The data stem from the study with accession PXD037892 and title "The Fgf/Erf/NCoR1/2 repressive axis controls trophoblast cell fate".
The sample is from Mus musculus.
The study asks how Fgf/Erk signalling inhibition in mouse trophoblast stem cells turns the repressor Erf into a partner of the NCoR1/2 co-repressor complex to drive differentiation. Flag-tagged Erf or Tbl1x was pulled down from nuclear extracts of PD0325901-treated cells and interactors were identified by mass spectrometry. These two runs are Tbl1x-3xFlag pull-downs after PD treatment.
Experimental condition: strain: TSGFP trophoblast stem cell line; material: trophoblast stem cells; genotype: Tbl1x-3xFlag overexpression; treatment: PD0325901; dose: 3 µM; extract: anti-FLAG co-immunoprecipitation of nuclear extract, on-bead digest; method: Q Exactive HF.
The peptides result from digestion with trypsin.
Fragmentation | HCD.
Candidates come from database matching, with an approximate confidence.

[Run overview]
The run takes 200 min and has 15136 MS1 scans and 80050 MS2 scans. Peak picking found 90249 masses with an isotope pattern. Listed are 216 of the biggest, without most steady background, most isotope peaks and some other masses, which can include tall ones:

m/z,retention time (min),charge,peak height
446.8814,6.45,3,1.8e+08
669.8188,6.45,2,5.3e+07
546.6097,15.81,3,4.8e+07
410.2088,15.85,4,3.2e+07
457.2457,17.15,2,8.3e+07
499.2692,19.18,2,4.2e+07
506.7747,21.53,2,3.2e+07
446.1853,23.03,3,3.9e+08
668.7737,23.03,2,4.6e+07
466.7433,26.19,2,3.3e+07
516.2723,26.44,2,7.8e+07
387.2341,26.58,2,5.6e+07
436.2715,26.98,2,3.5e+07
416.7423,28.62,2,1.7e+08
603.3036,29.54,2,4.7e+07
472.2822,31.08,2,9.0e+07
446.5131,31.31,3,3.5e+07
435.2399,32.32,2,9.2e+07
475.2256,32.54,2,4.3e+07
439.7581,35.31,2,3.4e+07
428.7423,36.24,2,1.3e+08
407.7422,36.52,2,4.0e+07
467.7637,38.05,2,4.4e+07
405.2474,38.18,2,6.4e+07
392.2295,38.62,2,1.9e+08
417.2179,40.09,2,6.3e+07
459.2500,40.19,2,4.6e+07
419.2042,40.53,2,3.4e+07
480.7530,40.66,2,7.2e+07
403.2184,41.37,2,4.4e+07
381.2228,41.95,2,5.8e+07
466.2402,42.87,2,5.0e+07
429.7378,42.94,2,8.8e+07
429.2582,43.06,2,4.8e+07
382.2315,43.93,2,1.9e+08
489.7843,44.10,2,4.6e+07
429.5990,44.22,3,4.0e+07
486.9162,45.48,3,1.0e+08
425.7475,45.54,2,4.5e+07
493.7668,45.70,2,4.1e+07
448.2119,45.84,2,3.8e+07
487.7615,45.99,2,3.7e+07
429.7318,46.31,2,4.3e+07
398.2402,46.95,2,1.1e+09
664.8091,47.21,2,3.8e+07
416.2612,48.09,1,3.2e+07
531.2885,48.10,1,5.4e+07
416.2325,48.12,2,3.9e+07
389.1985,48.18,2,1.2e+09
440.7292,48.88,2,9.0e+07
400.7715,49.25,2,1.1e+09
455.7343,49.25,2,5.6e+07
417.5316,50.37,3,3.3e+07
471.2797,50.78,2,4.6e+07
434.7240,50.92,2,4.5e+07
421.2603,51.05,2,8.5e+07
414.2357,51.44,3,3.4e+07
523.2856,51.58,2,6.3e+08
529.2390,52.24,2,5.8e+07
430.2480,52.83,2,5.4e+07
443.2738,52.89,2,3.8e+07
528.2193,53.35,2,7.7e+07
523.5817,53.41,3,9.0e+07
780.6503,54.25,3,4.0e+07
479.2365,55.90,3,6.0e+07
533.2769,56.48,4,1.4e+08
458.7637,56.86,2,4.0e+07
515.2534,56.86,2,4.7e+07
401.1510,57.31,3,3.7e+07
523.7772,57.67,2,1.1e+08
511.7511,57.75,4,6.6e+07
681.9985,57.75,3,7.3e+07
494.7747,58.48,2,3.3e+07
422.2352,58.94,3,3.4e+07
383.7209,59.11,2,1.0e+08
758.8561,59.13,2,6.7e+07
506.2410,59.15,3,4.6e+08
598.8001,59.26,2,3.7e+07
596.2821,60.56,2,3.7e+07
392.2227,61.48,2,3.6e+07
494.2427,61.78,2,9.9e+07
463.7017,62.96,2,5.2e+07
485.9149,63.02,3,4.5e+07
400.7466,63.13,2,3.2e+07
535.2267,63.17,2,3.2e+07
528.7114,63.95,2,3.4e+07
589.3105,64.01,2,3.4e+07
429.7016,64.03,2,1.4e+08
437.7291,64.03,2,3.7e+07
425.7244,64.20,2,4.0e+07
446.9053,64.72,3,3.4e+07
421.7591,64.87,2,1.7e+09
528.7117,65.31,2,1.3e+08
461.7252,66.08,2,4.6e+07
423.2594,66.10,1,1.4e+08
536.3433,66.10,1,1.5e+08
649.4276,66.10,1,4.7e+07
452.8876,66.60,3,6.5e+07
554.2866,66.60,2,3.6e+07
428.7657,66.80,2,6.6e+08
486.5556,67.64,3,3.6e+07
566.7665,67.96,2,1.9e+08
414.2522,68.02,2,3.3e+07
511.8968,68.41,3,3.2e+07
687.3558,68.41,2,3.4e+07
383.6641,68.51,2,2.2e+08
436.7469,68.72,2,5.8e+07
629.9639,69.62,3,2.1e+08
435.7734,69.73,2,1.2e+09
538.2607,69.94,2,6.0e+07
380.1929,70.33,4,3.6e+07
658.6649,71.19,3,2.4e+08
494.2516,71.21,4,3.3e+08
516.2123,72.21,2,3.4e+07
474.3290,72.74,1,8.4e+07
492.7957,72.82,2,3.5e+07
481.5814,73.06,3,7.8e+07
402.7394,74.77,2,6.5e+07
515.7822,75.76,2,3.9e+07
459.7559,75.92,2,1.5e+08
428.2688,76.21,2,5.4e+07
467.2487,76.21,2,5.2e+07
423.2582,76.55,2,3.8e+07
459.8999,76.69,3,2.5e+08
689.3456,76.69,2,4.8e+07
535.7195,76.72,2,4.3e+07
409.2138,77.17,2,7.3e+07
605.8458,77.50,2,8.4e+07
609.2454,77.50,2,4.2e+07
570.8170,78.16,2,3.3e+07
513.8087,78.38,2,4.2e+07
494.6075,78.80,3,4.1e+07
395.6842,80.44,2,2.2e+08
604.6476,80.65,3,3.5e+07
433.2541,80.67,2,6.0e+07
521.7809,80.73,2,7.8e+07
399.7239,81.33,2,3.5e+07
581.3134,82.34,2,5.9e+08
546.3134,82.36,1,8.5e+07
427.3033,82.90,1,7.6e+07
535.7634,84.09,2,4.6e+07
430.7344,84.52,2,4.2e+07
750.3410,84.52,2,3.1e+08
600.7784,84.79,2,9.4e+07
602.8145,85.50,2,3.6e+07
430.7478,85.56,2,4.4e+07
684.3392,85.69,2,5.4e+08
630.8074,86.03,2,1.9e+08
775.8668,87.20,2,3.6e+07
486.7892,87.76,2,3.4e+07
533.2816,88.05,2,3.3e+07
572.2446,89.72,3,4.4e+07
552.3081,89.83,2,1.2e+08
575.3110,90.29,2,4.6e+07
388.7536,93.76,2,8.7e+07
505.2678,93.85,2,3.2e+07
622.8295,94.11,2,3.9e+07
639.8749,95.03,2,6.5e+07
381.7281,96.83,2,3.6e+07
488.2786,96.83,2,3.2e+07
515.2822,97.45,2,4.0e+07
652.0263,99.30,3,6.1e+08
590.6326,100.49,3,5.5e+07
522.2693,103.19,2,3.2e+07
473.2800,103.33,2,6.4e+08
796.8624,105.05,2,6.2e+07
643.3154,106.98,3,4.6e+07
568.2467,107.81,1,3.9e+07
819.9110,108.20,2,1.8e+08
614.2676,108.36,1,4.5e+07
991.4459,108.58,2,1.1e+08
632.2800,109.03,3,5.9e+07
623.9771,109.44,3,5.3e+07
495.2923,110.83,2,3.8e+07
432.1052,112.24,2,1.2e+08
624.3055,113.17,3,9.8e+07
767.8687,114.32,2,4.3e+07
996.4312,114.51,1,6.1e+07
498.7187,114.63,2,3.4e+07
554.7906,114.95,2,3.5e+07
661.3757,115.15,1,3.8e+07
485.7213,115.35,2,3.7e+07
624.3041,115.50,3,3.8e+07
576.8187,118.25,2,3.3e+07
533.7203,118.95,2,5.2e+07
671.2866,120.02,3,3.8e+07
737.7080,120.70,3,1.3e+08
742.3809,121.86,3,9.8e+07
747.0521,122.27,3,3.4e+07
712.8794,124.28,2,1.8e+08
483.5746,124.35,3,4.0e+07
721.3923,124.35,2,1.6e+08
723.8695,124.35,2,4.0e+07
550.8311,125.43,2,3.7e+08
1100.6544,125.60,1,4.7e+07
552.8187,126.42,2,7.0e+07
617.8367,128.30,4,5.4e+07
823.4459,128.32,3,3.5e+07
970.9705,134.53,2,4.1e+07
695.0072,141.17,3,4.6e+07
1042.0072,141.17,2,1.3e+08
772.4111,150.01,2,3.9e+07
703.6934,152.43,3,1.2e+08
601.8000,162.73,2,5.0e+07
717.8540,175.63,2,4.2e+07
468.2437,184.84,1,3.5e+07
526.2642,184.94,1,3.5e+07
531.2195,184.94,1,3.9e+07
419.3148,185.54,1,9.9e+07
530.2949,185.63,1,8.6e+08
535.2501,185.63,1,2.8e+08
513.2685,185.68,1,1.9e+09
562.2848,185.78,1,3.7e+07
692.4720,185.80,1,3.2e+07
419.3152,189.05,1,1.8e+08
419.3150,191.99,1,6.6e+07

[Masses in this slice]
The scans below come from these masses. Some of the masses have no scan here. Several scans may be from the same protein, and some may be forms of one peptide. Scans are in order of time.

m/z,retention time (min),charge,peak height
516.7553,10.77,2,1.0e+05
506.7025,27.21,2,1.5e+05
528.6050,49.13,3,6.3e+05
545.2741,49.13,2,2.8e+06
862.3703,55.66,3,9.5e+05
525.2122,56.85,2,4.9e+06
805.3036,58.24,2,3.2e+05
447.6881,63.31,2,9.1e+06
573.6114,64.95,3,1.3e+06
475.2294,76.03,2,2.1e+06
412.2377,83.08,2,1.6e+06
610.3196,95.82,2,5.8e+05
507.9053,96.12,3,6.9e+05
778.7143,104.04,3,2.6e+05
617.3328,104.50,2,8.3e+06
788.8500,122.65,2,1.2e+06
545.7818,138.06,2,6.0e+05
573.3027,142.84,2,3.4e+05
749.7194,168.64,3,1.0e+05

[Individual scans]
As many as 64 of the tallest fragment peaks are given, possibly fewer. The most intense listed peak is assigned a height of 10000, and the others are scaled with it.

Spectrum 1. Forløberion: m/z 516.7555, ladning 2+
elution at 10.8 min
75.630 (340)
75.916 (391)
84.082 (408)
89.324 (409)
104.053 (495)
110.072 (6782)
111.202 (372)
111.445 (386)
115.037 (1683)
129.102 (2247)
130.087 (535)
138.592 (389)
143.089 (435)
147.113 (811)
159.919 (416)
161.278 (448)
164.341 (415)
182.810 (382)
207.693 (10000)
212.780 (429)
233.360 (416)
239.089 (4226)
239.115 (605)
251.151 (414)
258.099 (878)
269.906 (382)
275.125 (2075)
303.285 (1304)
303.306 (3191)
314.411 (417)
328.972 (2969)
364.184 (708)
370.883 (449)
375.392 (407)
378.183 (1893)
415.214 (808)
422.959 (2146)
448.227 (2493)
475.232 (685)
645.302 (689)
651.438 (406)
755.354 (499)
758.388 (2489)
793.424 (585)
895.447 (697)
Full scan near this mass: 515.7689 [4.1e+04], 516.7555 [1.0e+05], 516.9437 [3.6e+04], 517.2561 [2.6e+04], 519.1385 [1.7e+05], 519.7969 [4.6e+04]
Fragment assignments: y1 = 147.11, y3 = 415.21, y5 = 645.30, y6 = 758.39, y7 = 895.45, y7 2+ = 448.23, b2 = 275.13, b6 = 755.35, b6 2+ = 378.18, y1-H2O = 129.10, y1-NH3 = 130.09, immonium K-NH3 = 84.08, immonium M = 104.05, immonium H = 110.07
Proposed sequence: HHLTEHMK, probability 99%
Protein: Zinc finger and BTB domain-containing protein 9 (Zbtb9, Q8CDC7) (or a close relative)

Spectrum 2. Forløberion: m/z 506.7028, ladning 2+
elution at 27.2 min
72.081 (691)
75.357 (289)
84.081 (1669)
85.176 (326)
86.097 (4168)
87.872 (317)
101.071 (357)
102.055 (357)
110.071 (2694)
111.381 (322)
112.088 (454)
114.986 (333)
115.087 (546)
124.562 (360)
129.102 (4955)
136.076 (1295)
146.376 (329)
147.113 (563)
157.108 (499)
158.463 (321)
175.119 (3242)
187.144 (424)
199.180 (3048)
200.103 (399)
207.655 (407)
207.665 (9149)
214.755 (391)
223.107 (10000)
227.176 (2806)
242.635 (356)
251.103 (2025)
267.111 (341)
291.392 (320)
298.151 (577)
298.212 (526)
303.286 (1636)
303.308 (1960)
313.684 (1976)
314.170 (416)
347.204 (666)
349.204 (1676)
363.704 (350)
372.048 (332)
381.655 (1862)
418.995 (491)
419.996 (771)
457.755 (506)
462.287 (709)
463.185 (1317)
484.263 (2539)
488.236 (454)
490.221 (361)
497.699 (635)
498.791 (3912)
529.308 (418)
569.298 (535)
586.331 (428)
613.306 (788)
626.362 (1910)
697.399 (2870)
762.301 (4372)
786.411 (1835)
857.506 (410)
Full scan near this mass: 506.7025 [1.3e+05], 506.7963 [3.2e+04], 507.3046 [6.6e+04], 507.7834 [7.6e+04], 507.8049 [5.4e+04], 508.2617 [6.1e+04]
Fragment assignments: y1 = 175.12, y3 = 347.20, y4 = 484.26, y4 2+ = 242.64, y5 = 613.31, y6 = 762.30, y6 2+ = 381.66, y7 2+ = 463.19, b2 = 251.10, y1-H2O = 157.11, y5-H2O 2+ = 298.15, a2 = 223.11, prec-H2O 2+ = 497.70, immonium E = 102.06, immonium H = 110.07, immonium R-NH3 = 112.09, immonium Y = 136.08
Proposed sequence: SYC(mmts)EHTAR, probability 99%
Protein: Transcription initiation factor TFIID subunit 8 (Taf8, Q9EQH4)

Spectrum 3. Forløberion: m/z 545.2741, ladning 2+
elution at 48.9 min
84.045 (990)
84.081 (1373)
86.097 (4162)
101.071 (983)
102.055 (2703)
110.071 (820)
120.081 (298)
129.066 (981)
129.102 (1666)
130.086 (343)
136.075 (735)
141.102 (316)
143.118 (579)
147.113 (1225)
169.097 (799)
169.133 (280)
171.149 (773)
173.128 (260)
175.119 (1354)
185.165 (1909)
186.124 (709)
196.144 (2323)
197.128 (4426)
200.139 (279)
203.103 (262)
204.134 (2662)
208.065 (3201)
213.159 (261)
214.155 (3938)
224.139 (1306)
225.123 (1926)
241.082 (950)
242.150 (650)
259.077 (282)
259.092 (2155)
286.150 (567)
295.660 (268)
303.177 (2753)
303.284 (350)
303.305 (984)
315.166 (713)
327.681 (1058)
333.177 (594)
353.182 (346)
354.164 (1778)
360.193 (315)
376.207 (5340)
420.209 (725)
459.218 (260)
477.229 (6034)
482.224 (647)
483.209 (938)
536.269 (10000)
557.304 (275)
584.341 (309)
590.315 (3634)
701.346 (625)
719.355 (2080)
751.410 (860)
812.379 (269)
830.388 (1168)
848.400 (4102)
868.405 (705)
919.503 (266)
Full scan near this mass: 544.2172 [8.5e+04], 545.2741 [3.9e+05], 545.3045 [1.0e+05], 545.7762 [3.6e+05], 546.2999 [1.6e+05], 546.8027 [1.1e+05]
Fragment assignments: y1 = 147.11, y2 = 204.13, y3 = 333.18, y4 = 420.21, y5 = 477.23, y6 = 590.32, y6 2+ = 295.66, y7 = 719.36, y8 = 848.40, b2 = 242.15, y1-H2O = 129.10, y1-NH3 = 130.09, y2-H2O = 186.12, y3-H2O = 315.17, y5-H2O = 459.22, y7-H2O = 701.35, y8-H2O = 830.39, b2-H2O = 224.14, b2-NH3 = 225.12, b3-H2O = 353.18, b3-NH3 = 354.16, b4-H2O = 482.22, b4-NH3 = 483.21, b8-H2O = 868.41, a1 = 101.07, a2 = 214.16, prec-H2O 2+ = 536.27, internal EE-H2O = 241.08, internal EE = 259.09, immonium E-H2O = 84.05, immonium K-NH3 = 84.08, immonium L/I = 86.10, immonium E = 102.06
Proposed sequence: QIEELGSEGK, probability 99%
Protein: Luc7-like protein 3 (Luc7l3, Q5SUF2)

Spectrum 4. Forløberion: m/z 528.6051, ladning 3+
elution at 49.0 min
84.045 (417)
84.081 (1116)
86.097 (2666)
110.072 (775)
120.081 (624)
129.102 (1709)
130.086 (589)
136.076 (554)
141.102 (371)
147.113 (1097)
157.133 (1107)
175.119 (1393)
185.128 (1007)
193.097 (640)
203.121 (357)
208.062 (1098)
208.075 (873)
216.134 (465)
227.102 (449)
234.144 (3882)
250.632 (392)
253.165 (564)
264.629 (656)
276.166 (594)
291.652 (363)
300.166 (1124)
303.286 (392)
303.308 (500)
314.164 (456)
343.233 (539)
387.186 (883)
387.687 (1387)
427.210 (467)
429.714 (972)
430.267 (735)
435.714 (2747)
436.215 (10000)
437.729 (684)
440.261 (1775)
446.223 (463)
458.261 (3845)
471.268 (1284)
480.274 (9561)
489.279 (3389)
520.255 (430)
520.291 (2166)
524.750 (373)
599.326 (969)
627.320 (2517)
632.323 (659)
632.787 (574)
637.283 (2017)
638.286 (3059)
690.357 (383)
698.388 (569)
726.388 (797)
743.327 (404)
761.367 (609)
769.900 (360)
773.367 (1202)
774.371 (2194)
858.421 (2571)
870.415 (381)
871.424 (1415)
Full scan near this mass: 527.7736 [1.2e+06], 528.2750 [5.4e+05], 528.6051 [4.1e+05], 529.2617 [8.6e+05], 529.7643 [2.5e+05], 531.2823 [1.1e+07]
Fragment assignments: y1 = 147.11, y3 = 343.23, y4 = 430.27, y6 = 632.32, y7 = 761.37, y8 = 858.42, y8 2+ = 429.71, b4 2+ = 264.63, b5 = 627.32, b5 2+ = 314.16, b6 = 726.39, y1-H2O = 129.10, y1-NH3 = 130.09, a5 = 599.33, immonium E-H2O = 84.05, immonium K-NH3 = 84.08
Proposed sequence: ERNQVVPESDSPVK, probability 90%
Protein: DNA ligase 1 (Lig1, P37913)

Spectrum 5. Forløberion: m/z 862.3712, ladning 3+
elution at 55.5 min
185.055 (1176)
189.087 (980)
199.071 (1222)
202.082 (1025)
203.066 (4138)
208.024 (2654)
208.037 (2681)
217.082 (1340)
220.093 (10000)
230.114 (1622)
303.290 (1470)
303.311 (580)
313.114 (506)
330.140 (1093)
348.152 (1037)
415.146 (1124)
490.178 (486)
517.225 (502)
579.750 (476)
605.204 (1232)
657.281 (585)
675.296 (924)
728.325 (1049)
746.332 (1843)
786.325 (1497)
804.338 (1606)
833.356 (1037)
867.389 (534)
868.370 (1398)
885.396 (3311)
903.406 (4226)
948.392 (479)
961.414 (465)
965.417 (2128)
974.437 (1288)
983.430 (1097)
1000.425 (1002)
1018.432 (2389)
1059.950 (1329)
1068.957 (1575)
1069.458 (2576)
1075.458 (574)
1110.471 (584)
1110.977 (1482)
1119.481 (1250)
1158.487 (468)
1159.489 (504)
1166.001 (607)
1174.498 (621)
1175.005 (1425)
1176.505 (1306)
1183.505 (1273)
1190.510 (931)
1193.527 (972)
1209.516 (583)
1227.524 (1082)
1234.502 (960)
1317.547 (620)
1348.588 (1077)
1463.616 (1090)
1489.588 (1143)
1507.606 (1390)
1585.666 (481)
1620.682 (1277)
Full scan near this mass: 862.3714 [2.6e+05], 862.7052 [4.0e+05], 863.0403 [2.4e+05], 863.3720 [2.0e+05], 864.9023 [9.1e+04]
Fragment assignments: y2 = 220.09, y3 = 348.15, y9 = 965.42, y11 = 1193.53, b2 = 217.08, b6 = 675.30, b7 = 804.34, b8 = 903.41, b9 = 1018.43, b10 = 1075.46, b11 = 1176.51, b14 = 1507.61, b15 = 1620.68, b20 2+ = 1068.96, b21 2+ = 1119.48, b22 2+ = 1183.51, y2-H2O = 202.08, y2-NH3 = 203.07, y3-H2O = 330.14, y9-NH3 = 948.39, b2-H2O = 199.07, b4-H2O = 415.15, b6-H2O = 657.28, b7-H2O = 786.33, b8-H2O = 885.40, b9-H2O = 1000.43, b11-H2O = 1158.49, b11-H2O 2+ = 579.75, b14-H2O = 1489.59, b20-H2O 2+ = 1059.95, b21-H2O 2+ = 1110.47, b21-NH3 2+ = 1110.98, b22-H2O 2+ = 1174.50, b22-NH3 2+ = 1175.01, a2 = 189.09, internal TQ = 230.11, b20 2+ iso1 = 1069.46, b11-H2O iso1 = 1159.49
Proposed sequence: ESDTKNEVN(deam)GTSEDIKSEGDTQSN, probability 99%
Protein: Luc7-like protein 3 (Luc7l3, Q5SUF2)

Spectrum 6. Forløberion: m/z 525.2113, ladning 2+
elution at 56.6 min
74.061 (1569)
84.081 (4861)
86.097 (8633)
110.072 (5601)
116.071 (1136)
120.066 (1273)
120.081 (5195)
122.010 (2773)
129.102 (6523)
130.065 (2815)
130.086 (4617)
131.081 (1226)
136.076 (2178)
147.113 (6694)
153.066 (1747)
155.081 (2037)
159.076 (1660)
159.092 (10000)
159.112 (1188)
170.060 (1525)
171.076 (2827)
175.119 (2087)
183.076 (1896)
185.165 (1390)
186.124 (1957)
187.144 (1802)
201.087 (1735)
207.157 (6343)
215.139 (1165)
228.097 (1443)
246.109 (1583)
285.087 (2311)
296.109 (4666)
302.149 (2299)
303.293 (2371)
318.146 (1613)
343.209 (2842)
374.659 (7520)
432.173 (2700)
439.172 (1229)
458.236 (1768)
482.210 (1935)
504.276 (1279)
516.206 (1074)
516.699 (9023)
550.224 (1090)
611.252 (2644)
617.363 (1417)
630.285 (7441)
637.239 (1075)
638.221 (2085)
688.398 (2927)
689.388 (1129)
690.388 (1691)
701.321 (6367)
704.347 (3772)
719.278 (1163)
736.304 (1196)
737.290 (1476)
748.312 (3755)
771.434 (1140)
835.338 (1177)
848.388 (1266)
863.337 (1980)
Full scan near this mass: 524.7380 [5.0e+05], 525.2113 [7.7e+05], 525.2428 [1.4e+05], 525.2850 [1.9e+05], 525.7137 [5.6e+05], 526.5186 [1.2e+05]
Fragment assignments: y1 = 147.11, y2 = 296.11, y4 = 482.21, y5 = 611.25, y6 = 748.31, y6 2+ = 374.66, y7 = 863.34, y7 2+ = 432.17, b3 = 439.17, y1-H2O = 129.10, y1-NH3 = 130.09, b5-H2O = 637.24, b6-H2O = 736.30, prec-H2O 2+ = 516.21, prec-NH3 2+ = 516.70, immonium K-NH3 = 84.08, immonium H = 110.07, immonium W = 159.09
Proposed sequence: WDHESVC(mmts)K, probability 99%
Protein: Luc7-like protein 3 (Luc7l3, Q5SUF2)

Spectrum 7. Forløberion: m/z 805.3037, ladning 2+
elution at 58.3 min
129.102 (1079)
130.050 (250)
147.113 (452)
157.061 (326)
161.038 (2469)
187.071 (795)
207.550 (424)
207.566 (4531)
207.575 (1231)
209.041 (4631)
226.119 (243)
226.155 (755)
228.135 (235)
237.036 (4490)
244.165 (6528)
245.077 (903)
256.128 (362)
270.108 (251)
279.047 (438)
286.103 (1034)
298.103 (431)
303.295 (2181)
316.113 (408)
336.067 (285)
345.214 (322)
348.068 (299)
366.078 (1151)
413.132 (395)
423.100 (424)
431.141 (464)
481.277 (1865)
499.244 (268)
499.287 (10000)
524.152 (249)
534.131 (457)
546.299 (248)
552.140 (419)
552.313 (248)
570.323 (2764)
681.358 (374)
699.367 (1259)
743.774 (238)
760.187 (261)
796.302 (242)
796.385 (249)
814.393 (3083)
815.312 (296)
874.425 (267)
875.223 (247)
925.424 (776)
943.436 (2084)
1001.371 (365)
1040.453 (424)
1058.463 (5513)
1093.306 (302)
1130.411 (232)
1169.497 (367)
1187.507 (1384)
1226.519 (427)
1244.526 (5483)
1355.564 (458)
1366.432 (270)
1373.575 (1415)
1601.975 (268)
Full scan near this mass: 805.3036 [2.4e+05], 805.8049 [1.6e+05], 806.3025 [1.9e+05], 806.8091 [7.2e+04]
Fragment assignments: y1 = 147.11, y2 = 244.17, y3 = 345.21, y5 = 499.29, y6 = 570.32, y7 = 699.37, y8 = 814.39, y9 = 943.44, y10 = 1058.46, y11 = 1187.51, y12 = 1244.53, y13 = 1373.58, b2 = 237.04, b3 = 366.08, b4 = 423.10, b5 = 552.14, b13 = 1366.43, y1-H2O = 129.10, y2-H2O = 226.16, y5-H2O = 481.28, y6-H2O = 552.31, y7-H2O = 681.36, y8-H2O = 796.39, y9-H2O = 925.42, y10-H2O = 1040.45, y11-H2O = 1169.50, y12-H2O = 1226.52, y13-H2O = 1355.56, b3-H2O = 348.07, b5-H2O = 534.13, b10-H2O = 1093.31, a2 = 209.04, prec-H2O 2+ = 796.30, internal EG = 187.07, internal APG = 226.12, internal ED = 245.08, internal PGT = 256.13, internal C(mmts)E = 279.05, internal EGE-H2O = 298.10, internal EGE = 316.11, internal C(mmts)EG = 336.07, internal EGED = 431.14
Proposed sequence: SC(mmts)EGEDEDEAPGTPK, probability 99%
Protein: DNA ligase 1 (Lig1, P37913)

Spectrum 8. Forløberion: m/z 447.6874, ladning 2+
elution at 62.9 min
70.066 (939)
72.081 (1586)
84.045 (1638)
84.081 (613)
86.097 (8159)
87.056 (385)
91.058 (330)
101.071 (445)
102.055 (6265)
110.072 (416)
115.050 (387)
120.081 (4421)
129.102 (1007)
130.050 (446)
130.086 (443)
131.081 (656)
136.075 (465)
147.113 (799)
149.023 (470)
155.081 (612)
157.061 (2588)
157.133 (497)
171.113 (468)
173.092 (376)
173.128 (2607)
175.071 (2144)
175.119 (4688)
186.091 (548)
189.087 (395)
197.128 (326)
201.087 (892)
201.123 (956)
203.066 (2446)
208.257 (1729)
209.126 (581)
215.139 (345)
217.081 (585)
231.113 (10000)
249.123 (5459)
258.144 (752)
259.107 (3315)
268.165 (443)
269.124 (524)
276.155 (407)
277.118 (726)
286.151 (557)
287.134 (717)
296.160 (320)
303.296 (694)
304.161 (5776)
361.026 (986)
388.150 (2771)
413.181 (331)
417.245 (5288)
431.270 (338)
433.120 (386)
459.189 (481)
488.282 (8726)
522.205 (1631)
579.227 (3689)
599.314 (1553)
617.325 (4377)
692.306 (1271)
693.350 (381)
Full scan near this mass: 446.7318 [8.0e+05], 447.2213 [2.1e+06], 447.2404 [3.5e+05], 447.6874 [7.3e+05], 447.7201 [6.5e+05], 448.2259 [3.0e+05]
Fragment assignments: y1 = 147.11, y2 = 276.16, y4 = 522.21, y5 = 579.23, y6 = 692.31, b2 = 203.07, y1-H2O = 129.10, y1-NH3 = 130.09, y2-H2O = 258.14, a2 = 175.07, immonium P = 70.07, immonium E-H2O = 84.05, immonium K-NH3 = 84.08, immonium L/I = 86.10, immonium E = 102.06
Proposed sequence: SDLGPC(mmts)EK, probability 99%
Protein: Luc7-like protein 3 (Luc7l3, Q5SUF2)

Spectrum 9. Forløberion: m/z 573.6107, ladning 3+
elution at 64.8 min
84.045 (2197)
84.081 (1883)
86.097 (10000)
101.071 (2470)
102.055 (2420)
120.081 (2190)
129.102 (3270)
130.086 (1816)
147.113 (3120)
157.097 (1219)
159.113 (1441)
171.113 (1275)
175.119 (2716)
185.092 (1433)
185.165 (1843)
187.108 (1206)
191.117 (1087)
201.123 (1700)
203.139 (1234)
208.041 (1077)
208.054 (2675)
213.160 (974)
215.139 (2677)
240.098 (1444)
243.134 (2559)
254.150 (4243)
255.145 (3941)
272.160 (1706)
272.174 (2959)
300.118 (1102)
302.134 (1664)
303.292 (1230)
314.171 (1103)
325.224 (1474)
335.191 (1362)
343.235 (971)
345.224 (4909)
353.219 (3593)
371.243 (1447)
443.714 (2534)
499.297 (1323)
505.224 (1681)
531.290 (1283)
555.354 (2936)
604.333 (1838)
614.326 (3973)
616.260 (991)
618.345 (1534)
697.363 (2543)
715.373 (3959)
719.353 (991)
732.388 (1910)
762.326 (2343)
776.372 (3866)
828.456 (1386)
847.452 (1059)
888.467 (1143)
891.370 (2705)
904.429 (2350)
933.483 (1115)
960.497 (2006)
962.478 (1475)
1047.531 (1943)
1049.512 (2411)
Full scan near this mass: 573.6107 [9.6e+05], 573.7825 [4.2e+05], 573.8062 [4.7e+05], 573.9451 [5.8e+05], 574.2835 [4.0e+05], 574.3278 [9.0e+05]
Fragment assignments: y1 = 147.11, y4 = 505.22, y6 = 762.33, y7 = 891.37, b3 = 371.24, b4 = 499.30, b5 = 614.33, b6 = 715.37, b7 = 828.46, y1-H2O = 129.10, y1-NH3 = 130.09, y5-NH3 = 616.26, b6-H2O = 697.36, immonium E-H2O = 84.05, immonium K-NH3 = 84.08, immonium L/I = 86.10, immonium Q = 101.07, immonium E = 102.06
Proposed sequence: RTIQDTLEEQNEDK, probability 99%
Protein: DNA ligase 1 (Lig1, P37913)
Probably mixed in: LEQGGMADGLR [z=2] - y1 = 175.12, b2 = 243.13, y3 = 345.22, y5 = 531.29, y7 = 719.35, y8 = 776.37, y9 = 904.43

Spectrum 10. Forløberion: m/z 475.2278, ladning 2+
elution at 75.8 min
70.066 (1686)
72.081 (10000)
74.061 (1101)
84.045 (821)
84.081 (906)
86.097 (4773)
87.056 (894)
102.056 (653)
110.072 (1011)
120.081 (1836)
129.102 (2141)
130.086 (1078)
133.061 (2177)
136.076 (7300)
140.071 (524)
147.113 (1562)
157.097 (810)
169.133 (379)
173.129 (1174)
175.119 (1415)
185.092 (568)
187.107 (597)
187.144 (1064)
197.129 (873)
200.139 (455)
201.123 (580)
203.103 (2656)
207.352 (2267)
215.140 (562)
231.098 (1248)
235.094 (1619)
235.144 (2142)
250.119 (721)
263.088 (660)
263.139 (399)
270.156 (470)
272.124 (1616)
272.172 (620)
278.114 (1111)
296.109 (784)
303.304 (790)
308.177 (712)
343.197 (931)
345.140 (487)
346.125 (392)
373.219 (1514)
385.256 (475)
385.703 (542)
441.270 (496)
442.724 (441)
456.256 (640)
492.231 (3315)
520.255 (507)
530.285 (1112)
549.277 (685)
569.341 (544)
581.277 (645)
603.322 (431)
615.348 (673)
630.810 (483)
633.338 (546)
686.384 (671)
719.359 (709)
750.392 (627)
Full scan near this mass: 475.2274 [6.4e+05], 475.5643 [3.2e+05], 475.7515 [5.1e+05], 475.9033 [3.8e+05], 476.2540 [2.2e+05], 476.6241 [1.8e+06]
Fragment assignments: y1 = 147.11, y2 = 296.11, y4 = 492.23, y6 = 719.36, b2 = 231.10, b3 = 345.14, y1-H2O = 129.10, y1-NH3 = 130.09, a1 = 74.06, a2 = 203.10, internal PVC(mmts) = 346.13, immonium P = 70.07, immonium V = 72.08, immonium E-H2O = 84.05, immonium K-NH3 = 84.08, immonium L/I = 86.10, immonium N = 87.06, immonium E = 102.06
Proposed sequence: TENIPVC(mmts)K, probability 99%
Protein: DNA ligase 1 (Lig1, P37913)

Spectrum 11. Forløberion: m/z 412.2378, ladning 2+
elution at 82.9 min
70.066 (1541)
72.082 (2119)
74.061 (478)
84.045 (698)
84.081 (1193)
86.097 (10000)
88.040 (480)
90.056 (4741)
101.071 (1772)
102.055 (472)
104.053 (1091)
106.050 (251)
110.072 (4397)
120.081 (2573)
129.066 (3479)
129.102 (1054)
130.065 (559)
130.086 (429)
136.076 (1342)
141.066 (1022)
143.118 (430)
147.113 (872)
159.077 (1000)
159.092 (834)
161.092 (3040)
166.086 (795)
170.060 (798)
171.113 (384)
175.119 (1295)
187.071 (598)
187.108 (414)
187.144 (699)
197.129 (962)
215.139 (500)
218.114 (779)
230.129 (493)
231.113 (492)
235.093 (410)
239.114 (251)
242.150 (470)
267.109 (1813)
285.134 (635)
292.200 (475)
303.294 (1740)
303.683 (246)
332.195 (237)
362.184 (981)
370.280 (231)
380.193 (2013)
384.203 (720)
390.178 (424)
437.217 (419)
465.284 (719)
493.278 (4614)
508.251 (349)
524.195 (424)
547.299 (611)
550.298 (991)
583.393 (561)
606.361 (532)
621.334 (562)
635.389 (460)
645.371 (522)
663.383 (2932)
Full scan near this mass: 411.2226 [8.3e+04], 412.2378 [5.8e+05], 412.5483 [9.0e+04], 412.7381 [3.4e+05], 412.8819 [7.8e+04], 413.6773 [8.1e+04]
Fragment assignments: y1 = 90.06, b2 = 267.11, b3 = 380.19, b4 = 508.25, b5 = 621.33, b3-H2O = 362.18, a1 = 102.06, a2 = 239.11, immonium E-H2O = 84.05, immonium L/I = 86.10, immonium Q = 101.07, immonium H = 110.07
Proposed sequence: EHLQILA, probability 55%
Protein: Macrod2 protein (Macrod2, Q05C81), if the peptide is right

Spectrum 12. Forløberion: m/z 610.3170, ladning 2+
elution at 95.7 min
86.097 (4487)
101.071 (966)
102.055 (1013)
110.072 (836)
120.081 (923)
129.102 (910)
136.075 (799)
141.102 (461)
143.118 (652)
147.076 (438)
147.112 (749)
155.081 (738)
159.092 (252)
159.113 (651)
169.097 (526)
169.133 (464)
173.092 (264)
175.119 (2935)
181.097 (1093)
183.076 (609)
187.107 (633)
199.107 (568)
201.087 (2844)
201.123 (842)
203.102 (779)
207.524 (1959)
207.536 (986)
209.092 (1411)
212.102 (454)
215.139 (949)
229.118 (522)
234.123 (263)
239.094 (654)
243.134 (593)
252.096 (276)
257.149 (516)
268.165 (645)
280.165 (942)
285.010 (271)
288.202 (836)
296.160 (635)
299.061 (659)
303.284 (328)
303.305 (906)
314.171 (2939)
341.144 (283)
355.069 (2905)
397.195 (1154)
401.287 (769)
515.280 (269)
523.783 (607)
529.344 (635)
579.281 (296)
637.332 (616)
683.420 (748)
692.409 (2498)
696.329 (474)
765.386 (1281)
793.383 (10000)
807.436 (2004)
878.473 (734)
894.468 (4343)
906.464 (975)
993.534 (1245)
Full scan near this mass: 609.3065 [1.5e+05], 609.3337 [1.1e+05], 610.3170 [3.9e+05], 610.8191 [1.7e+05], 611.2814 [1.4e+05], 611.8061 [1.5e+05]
Fragment assignments: y1 = 175.12, y2 = 288.20, y3 = 401.29, y4 = 529.34, y5 = 692.41, y6 = 807.44, y7 = 894.47, y8 = 993.53, b2-H2O = 209.09, a1 = 102.06, a2 = 199.11, immonium L/I = 86.10, immonium Q = 101.07, immonium Y = 136.08
Proposed sequence: EPVSDYQILR, probability 99%
Protein: Transcription initiation factor TFIID subunit 8 (Taf8, Q9EQH4)

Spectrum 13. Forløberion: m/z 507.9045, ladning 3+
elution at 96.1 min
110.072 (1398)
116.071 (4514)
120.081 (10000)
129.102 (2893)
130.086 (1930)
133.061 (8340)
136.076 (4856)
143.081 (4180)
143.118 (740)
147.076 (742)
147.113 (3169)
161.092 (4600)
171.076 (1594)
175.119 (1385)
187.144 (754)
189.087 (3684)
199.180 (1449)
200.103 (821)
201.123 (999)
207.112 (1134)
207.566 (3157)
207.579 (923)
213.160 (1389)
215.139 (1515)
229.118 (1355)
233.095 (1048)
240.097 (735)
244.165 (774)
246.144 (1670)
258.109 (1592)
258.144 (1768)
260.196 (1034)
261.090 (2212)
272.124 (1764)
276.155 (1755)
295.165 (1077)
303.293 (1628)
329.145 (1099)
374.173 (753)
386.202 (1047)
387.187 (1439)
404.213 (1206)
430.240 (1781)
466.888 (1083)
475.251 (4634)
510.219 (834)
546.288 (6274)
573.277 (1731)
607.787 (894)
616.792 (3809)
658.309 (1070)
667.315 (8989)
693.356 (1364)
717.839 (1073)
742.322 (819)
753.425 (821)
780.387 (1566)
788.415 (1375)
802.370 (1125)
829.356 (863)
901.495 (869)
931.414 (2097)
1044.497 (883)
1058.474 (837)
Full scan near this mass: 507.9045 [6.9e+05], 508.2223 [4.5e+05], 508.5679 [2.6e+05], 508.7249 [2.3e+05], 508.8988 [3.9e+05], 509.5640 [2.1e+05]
Fragment assignments: y1 = 147.11, y2 = 276.16, y3 = 404.21, y4 = 475.25, y5 = 546.29, y6 = 693.36, y7 = 780.39, y8 = 931.41, y9 = 1044.50, y10 2+ = 573.28, y11 2+ = 616.79, y12 2+ = 667.32, y13 2+ = 717.84, b2 = 189.09, b7 = 742.32, b8 = 829.36, y1-H2O = 129.10, y1-NH3 = 130.09, y2-H2O = 258.14, y3-H2O = 386.20, y3-NH3 = 387.19, y11-H2O 2+ = 607.79, y12-H2O 2+ = 658.31, b2-H2O = 171.08, b3-H2O = 272.12, a2 = 161.09, internal AA = 143.08, internal TI-CO = 187.14, internal AQ = 200.10, internal TI = 215.14, internal QE-H2O = 240.10, internal QE = 258.11, internal AQE = 329.15, immonium F = 120.08
Proposed sequence: STTSTIESFAAQEK, carrying a sodium ion in place of a proton (+21.982 Da) at an undetermined site, probability 90%
Protein: Luc7-like protein 3 (Luc7l3, Q5SUF2)

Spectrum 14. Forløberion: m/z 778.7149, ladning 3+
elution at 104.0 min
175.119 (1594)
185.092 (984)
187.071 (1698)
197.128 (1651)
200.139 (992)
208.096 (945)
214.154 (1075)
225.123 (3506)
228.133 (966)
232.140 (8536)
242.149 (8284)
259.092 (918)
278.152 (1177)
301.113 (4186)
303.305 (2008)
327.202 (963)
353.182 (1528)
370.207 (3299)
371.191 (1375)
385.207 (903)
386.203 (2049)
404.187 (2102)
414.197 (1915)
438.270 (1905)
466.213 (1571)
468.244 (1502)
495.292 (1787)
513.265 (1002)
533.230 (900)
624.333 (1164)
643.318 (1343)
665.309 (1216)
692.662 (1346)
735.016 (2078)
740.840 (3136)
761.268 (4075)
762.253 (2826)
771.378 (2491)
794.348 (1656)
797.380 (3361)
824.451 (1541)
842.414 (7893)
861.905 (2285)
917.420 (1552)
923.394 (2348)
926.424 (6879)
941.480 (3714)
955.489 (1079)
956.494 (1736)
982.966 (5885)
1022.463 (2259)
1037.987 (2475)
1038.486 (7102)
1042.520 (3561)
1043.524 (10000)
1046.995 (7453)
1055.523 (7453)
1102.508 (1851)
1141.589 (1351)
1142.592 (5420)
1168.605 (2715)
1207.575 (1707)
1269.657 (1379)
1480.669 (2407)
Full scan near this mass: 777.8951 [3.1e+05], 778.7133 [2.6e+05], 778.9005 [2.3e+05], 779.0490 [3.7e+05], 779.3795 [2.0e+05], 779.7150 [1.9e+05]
Fragment assignments: y2 = 278.15, y4 = 466.21, y6 = 665.31, y7 = 794.35, y8 = 923.39, y9 = 1022.46, y11 = 1207.58, y14 = 1480.67, y14 2+ = 740.84, y15 2+ = 797.38, y16 2+ = 861.91, y17 2+ = 926.42, y18 2+ = 982.97, y19 2+ = 1047.00, b2 = 242.15, b3 = 370.21, y17-H2O 2+ = 917.42, y19-H2O 2+ = 1037.99, y19-NH3 2+ = 1038.49, y20-NH3 2+ = 1102.51, b2-NH3 = 225.12, b3-NH3 = 353.18, a2 = 214.15, internal EG = 187.07, internal EE = 259.09, internal QIE = 371.19
Proposed sequence: LQQIEELGSEGKVEEAQGMMK, probability 99%
Protein: Luc7-like protein 3 (Luc7l3, Q5SUF2)

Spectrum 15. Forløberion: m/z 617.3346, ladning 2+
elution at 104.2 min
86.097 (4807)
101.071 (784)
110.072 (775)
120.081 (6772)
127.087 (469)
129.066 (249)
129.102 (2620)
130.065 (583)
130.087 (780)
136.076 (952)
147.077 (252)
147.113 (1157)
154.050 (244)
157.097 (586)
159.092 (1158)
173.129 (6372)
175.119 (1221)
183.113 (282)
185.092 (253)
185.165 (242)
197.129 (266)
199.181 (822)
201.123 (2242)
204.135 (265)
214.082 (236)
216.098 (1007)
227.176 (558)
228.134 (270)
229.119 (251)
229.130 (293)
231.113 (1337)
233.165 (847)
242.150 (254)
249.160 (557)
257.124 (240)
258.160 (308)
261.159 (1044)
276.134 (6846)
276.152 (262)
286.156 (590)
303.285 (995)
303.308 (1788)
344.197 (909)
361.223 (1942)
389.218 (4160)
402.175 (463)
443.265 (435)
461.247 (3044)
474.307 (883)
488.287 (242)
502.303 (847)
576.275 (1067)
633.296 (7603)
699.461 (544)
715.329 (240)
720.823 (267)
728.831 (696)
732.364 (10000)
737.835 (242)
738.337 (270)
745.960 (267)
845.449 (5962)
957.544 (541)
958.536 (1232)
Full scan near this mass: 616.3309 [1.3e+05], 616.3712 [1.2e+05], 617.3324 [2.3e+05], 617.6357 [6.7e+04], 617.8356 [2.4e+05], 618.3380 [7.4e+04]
Fragment assignments: y1 = 175.12, y4 = 461.25, y5 = 576.28, y6 = 633.30, y7 = 732.36, y8 = 845.45, y9 = 958.54, b2 = 129.07, b3 = 276.13, b4 = 389.22, b5 = 502.30, a2 = 101.07, a4 = 361.22, a5 = 474.31, internal VG-CO = 129.10, internal VG = 157.10, internal LI-CO = 199.18, internal QS = 216.10, internal LI = 227.18, internal FL-CO = 233.17, internal FL = 261.16, immonium L/I = 86.10, immonium F = 120.08
Proposed sequence: GAFLIVGDAQSR, probability 99%
Protein: Luc7-like protein 3 (Luc7l3, Q5SUF2)

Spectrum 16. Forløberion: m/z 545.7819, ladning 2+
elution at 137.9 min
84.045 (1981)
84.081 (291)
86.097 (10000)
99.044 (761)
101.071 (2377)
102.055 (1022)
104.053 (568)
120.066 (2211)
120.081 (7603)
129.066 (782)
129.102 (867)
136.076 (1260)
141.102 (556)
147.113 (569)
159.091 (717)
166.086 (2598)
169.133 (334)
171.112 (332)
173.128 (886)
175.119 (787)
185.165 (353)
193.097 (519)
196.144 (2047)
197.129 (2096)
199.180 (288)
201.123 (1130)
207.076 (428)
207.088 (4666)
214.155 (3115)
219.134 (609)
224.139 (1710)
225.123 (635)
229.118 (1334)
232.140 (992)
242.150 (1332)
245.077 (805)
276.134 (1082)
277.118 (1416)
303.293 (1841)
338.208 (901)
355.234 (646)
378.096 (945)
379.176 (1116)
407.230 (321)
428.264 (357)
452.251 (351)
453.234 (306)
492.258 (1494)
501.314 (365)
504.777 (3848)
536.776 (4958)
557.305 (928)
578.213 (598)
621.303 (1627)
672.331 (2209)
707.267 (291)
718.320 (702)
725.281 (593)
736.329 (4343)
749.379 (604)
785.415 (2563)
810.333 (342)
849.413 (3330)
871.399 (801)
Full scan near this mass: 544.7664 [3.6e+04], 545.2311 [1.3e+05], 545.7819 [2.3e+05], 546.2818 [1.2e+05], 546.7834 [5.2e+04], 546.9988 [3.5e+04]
Fragment assignments: y1 = 175.12, y2 = 232.14, y3 = 379.18, y4 = 492.26, y5 = 621.30, y6 = 736.33, y7 = 849.41, b2 = 242.15, b3 = 355.23, y4-CH4SO = 428.26, y5-CH4SO = 557.31, y6-CH4SO = 672.33, y6-H2O = 718.32, y7-CH4SO = 785.42, b2-H2O = 224.14, b2-NH3 = 225.12, b3-NH3 = 338.21, b4-H2O = 452.25, b4-NH3 = 453.23, a1 = 101.07, a2 = 214.16, prec-H2O 2+ = 536.78, internal LD-CO = 201.12, internal LD = 229.12, internal DE = 245.08, immonium E-H2O = 84.05, immonium L/I = 86.10, immonium E = 102.06, immonium M = 104.05
Proposed sequence: QLLDELM(ox)GR, probability 99%
Protein: Luc7-like protein 3 (Luc7l3, Q5SUF2)

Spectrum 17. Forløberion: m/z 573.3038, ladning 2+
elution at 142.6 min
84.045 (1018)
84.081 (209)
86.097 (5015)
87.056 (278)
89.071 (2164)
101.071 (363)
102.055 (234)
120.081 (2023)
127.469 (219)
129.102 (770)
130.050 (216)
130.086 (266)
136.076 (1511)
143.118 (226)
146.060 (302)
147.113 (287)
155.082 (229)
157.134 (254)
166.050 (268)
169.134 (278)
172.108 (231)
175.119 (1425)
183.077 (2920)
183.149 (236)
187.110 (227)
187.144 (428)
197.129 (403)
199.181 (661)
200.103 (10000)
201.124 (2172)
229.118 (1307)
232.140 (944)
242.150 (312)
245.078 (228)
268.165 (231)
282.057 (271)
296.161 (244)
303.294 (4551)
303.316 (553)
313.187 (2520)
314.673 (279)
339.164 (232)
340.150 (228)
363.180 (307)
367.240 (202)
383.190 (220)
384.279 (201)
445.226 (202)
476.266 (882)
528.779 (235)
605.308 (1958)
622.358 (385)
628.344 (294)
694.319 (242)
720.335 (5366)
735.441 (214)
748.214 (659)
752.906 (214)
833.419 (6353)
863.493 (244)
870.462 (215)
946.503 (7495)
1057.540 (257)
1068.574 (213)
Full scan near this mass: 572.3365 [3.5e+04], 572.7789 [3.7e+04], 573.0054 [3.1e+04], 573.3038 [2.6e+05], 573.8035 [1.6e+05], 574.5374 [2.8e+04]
Fragment assignments: y1 = 175.12, y2 = 232.14, y3 = 363.18, y4 = 476.27, y5 = 605.31, y6 = 720.34, y7 = 833.42, y8 = 946.50, b2 = 200.10, b3 = 313.19, y9-NH3 = 1057.54, y9-H2O 2+ = 528.78, b2-NH3 = 183.08, b3-NH3 = 296.16, a2 = 172.11, internal LD-CO = 201.12, internal LD = 229.12, internal QL = 242.15, internal DE = 245.08, immonium E-H2O = 84.05, immonium L/I = 86.10, immonium Q = 101.07, immonium E = 102.06
Proposed sequence: AQLLDELMGR, probability 99%
Protein: Luc7-like protein 3 (Luc7l3, Q5SUF2)

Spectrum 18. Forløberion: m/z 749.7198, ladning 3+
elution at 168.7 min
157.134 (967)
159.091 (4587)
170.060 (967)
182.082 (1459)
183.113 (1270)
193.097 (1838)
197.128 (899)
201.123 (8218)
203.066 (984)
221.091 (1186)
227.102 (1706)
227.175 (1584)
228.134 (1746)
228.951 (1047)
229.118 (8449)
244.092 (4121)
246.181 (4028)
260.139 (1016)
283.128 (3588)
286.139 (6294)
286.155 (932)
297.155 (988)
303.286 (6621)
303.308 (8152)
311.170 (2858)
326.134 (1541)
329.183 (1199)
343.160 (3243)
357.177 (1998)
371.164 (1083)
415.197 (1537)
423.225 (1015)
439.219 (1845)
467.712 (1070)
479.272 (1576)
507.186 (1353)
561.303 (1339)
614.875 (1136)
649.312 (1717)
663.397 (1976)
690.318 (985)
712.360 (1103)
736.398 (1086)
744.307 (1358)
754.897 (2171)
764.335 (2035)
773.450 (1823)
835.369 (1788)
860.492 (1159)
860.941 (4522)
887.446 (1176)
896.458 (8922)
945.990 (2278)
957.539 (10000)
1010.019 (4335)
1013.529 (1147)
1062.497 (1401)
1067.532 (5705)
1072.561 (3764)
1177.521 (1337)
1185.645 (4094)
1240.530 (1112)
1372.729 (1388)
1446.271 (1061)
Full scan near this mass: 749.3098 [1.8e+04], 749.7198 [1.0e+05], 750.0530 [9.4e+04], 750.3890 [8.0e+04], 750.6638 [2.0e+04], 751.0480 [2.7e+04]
Fragment assignments: y2 = 246.18, y4 = 561.30, y6 = 773.45, y7 = 860.49, y8 = 957.54, y8 2+ = 479.27, y9 = 1072.56, y10 = 1185.65, y12 2+ = 754.90, y14 2+ = 860.94, y15 2+ = 896.46, y16 2+ = 945.99, y18 2+ = 1010.02, y19 2+ = 1067.53, b2 = 229.12, b3 = 286.14, b4 = 357.18, b10 = 1062.50, y15-H2O 2+ = 887.45, a2 = 201.12, a4 = 329.18, internal GAV = 228.13, internal DGA = 244.09, internal VW = 286.16, internal DGAV = 343.16, internal WLD = 415.20, internal PDHWL = 649.31, internal PDHWLD = 764.34, immonium W = 159.09
Proposed sequence: IDGAVAPDHWLDPSIVWEVK, probability 99%
Protein: DNA ligase 1 (Lig1, P37913)

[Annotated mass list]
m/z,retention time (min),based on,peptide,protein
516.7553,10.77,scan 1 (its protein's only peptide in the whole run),HHLTEHMK,Zbtb9 (or a close relative) (rests on one peptide)
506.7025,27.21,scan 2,SYC(mmts)EHTAR,Taf8
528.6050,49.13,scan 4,ERNQVVPESDSPVK,Lig1
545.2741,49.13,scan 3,QIEELGSEGK,Luc7l3
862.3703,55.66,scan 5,ESDTKNEVN(deam)GTSEDIKSEGDTQSN,Luc7l3
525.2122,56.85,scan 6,WDHESVC(mmts)K,Luc7l3
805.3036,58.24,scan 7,SC(mmts)EGEDEDEAPGTPK,Lig1
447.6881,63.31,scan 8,SDLGPC(mmts)EK,Luc7l3
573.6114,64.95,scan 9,RTIQDTLEEQNEDK,Lig1
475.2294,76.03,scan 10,TENIPVC(mmts)K,Lig1
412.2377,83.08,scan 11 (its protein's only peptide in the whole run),EHLQILA (uncertain),"Macrod2, if the peptide is right (rests on one peptide)"
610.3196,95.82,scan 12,EPVSDYQILR,Taf8
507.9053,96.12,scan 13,STTSTIESFAAQEK + a sodium ion in place of a proton (+21.982 Da) (site open),Luc7l3
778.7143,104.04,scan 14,LQQIEELGSEGKVEEAQGMMK,Luc7l3
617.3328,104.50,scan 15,GAFLIVGDAQSR,Luc7l3
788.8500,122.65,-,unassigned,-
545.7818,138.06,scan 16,QLLDELM(ox)GR,Luc7l3
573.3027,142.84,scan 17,AQLLDELMGR,Luc7l3
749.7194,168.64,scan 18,IDGAVAPDHWLDPSIVWEVK,Lig1

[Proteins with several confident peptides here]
- Scans 2 and 12: 2 peptides of Transcription initiation factor TFIID subunit 8 (Taf8, Q9EQH4). These scans cover residues 76-83 and 165-174 of its 308 residues.
- Scans 3, 5, 6, 8, 13, 14, 15, 16 and 17: 9 peptides of Luc7-like protein 3 (Luc7l3, Q5SUF2). These scans cover residues 5-14, 29-36, 53-60, 140-160, 174-187, 196-207 and 409-432 of its 432 residues.
- Scans 4, 7, 9, 10 and 18: 5 peptides of DNA ligase 1 (Lig1, P37913). These scans cover residues 41-54, 65-79, 131-144, 197-204 and 824-843 of its 916 residues.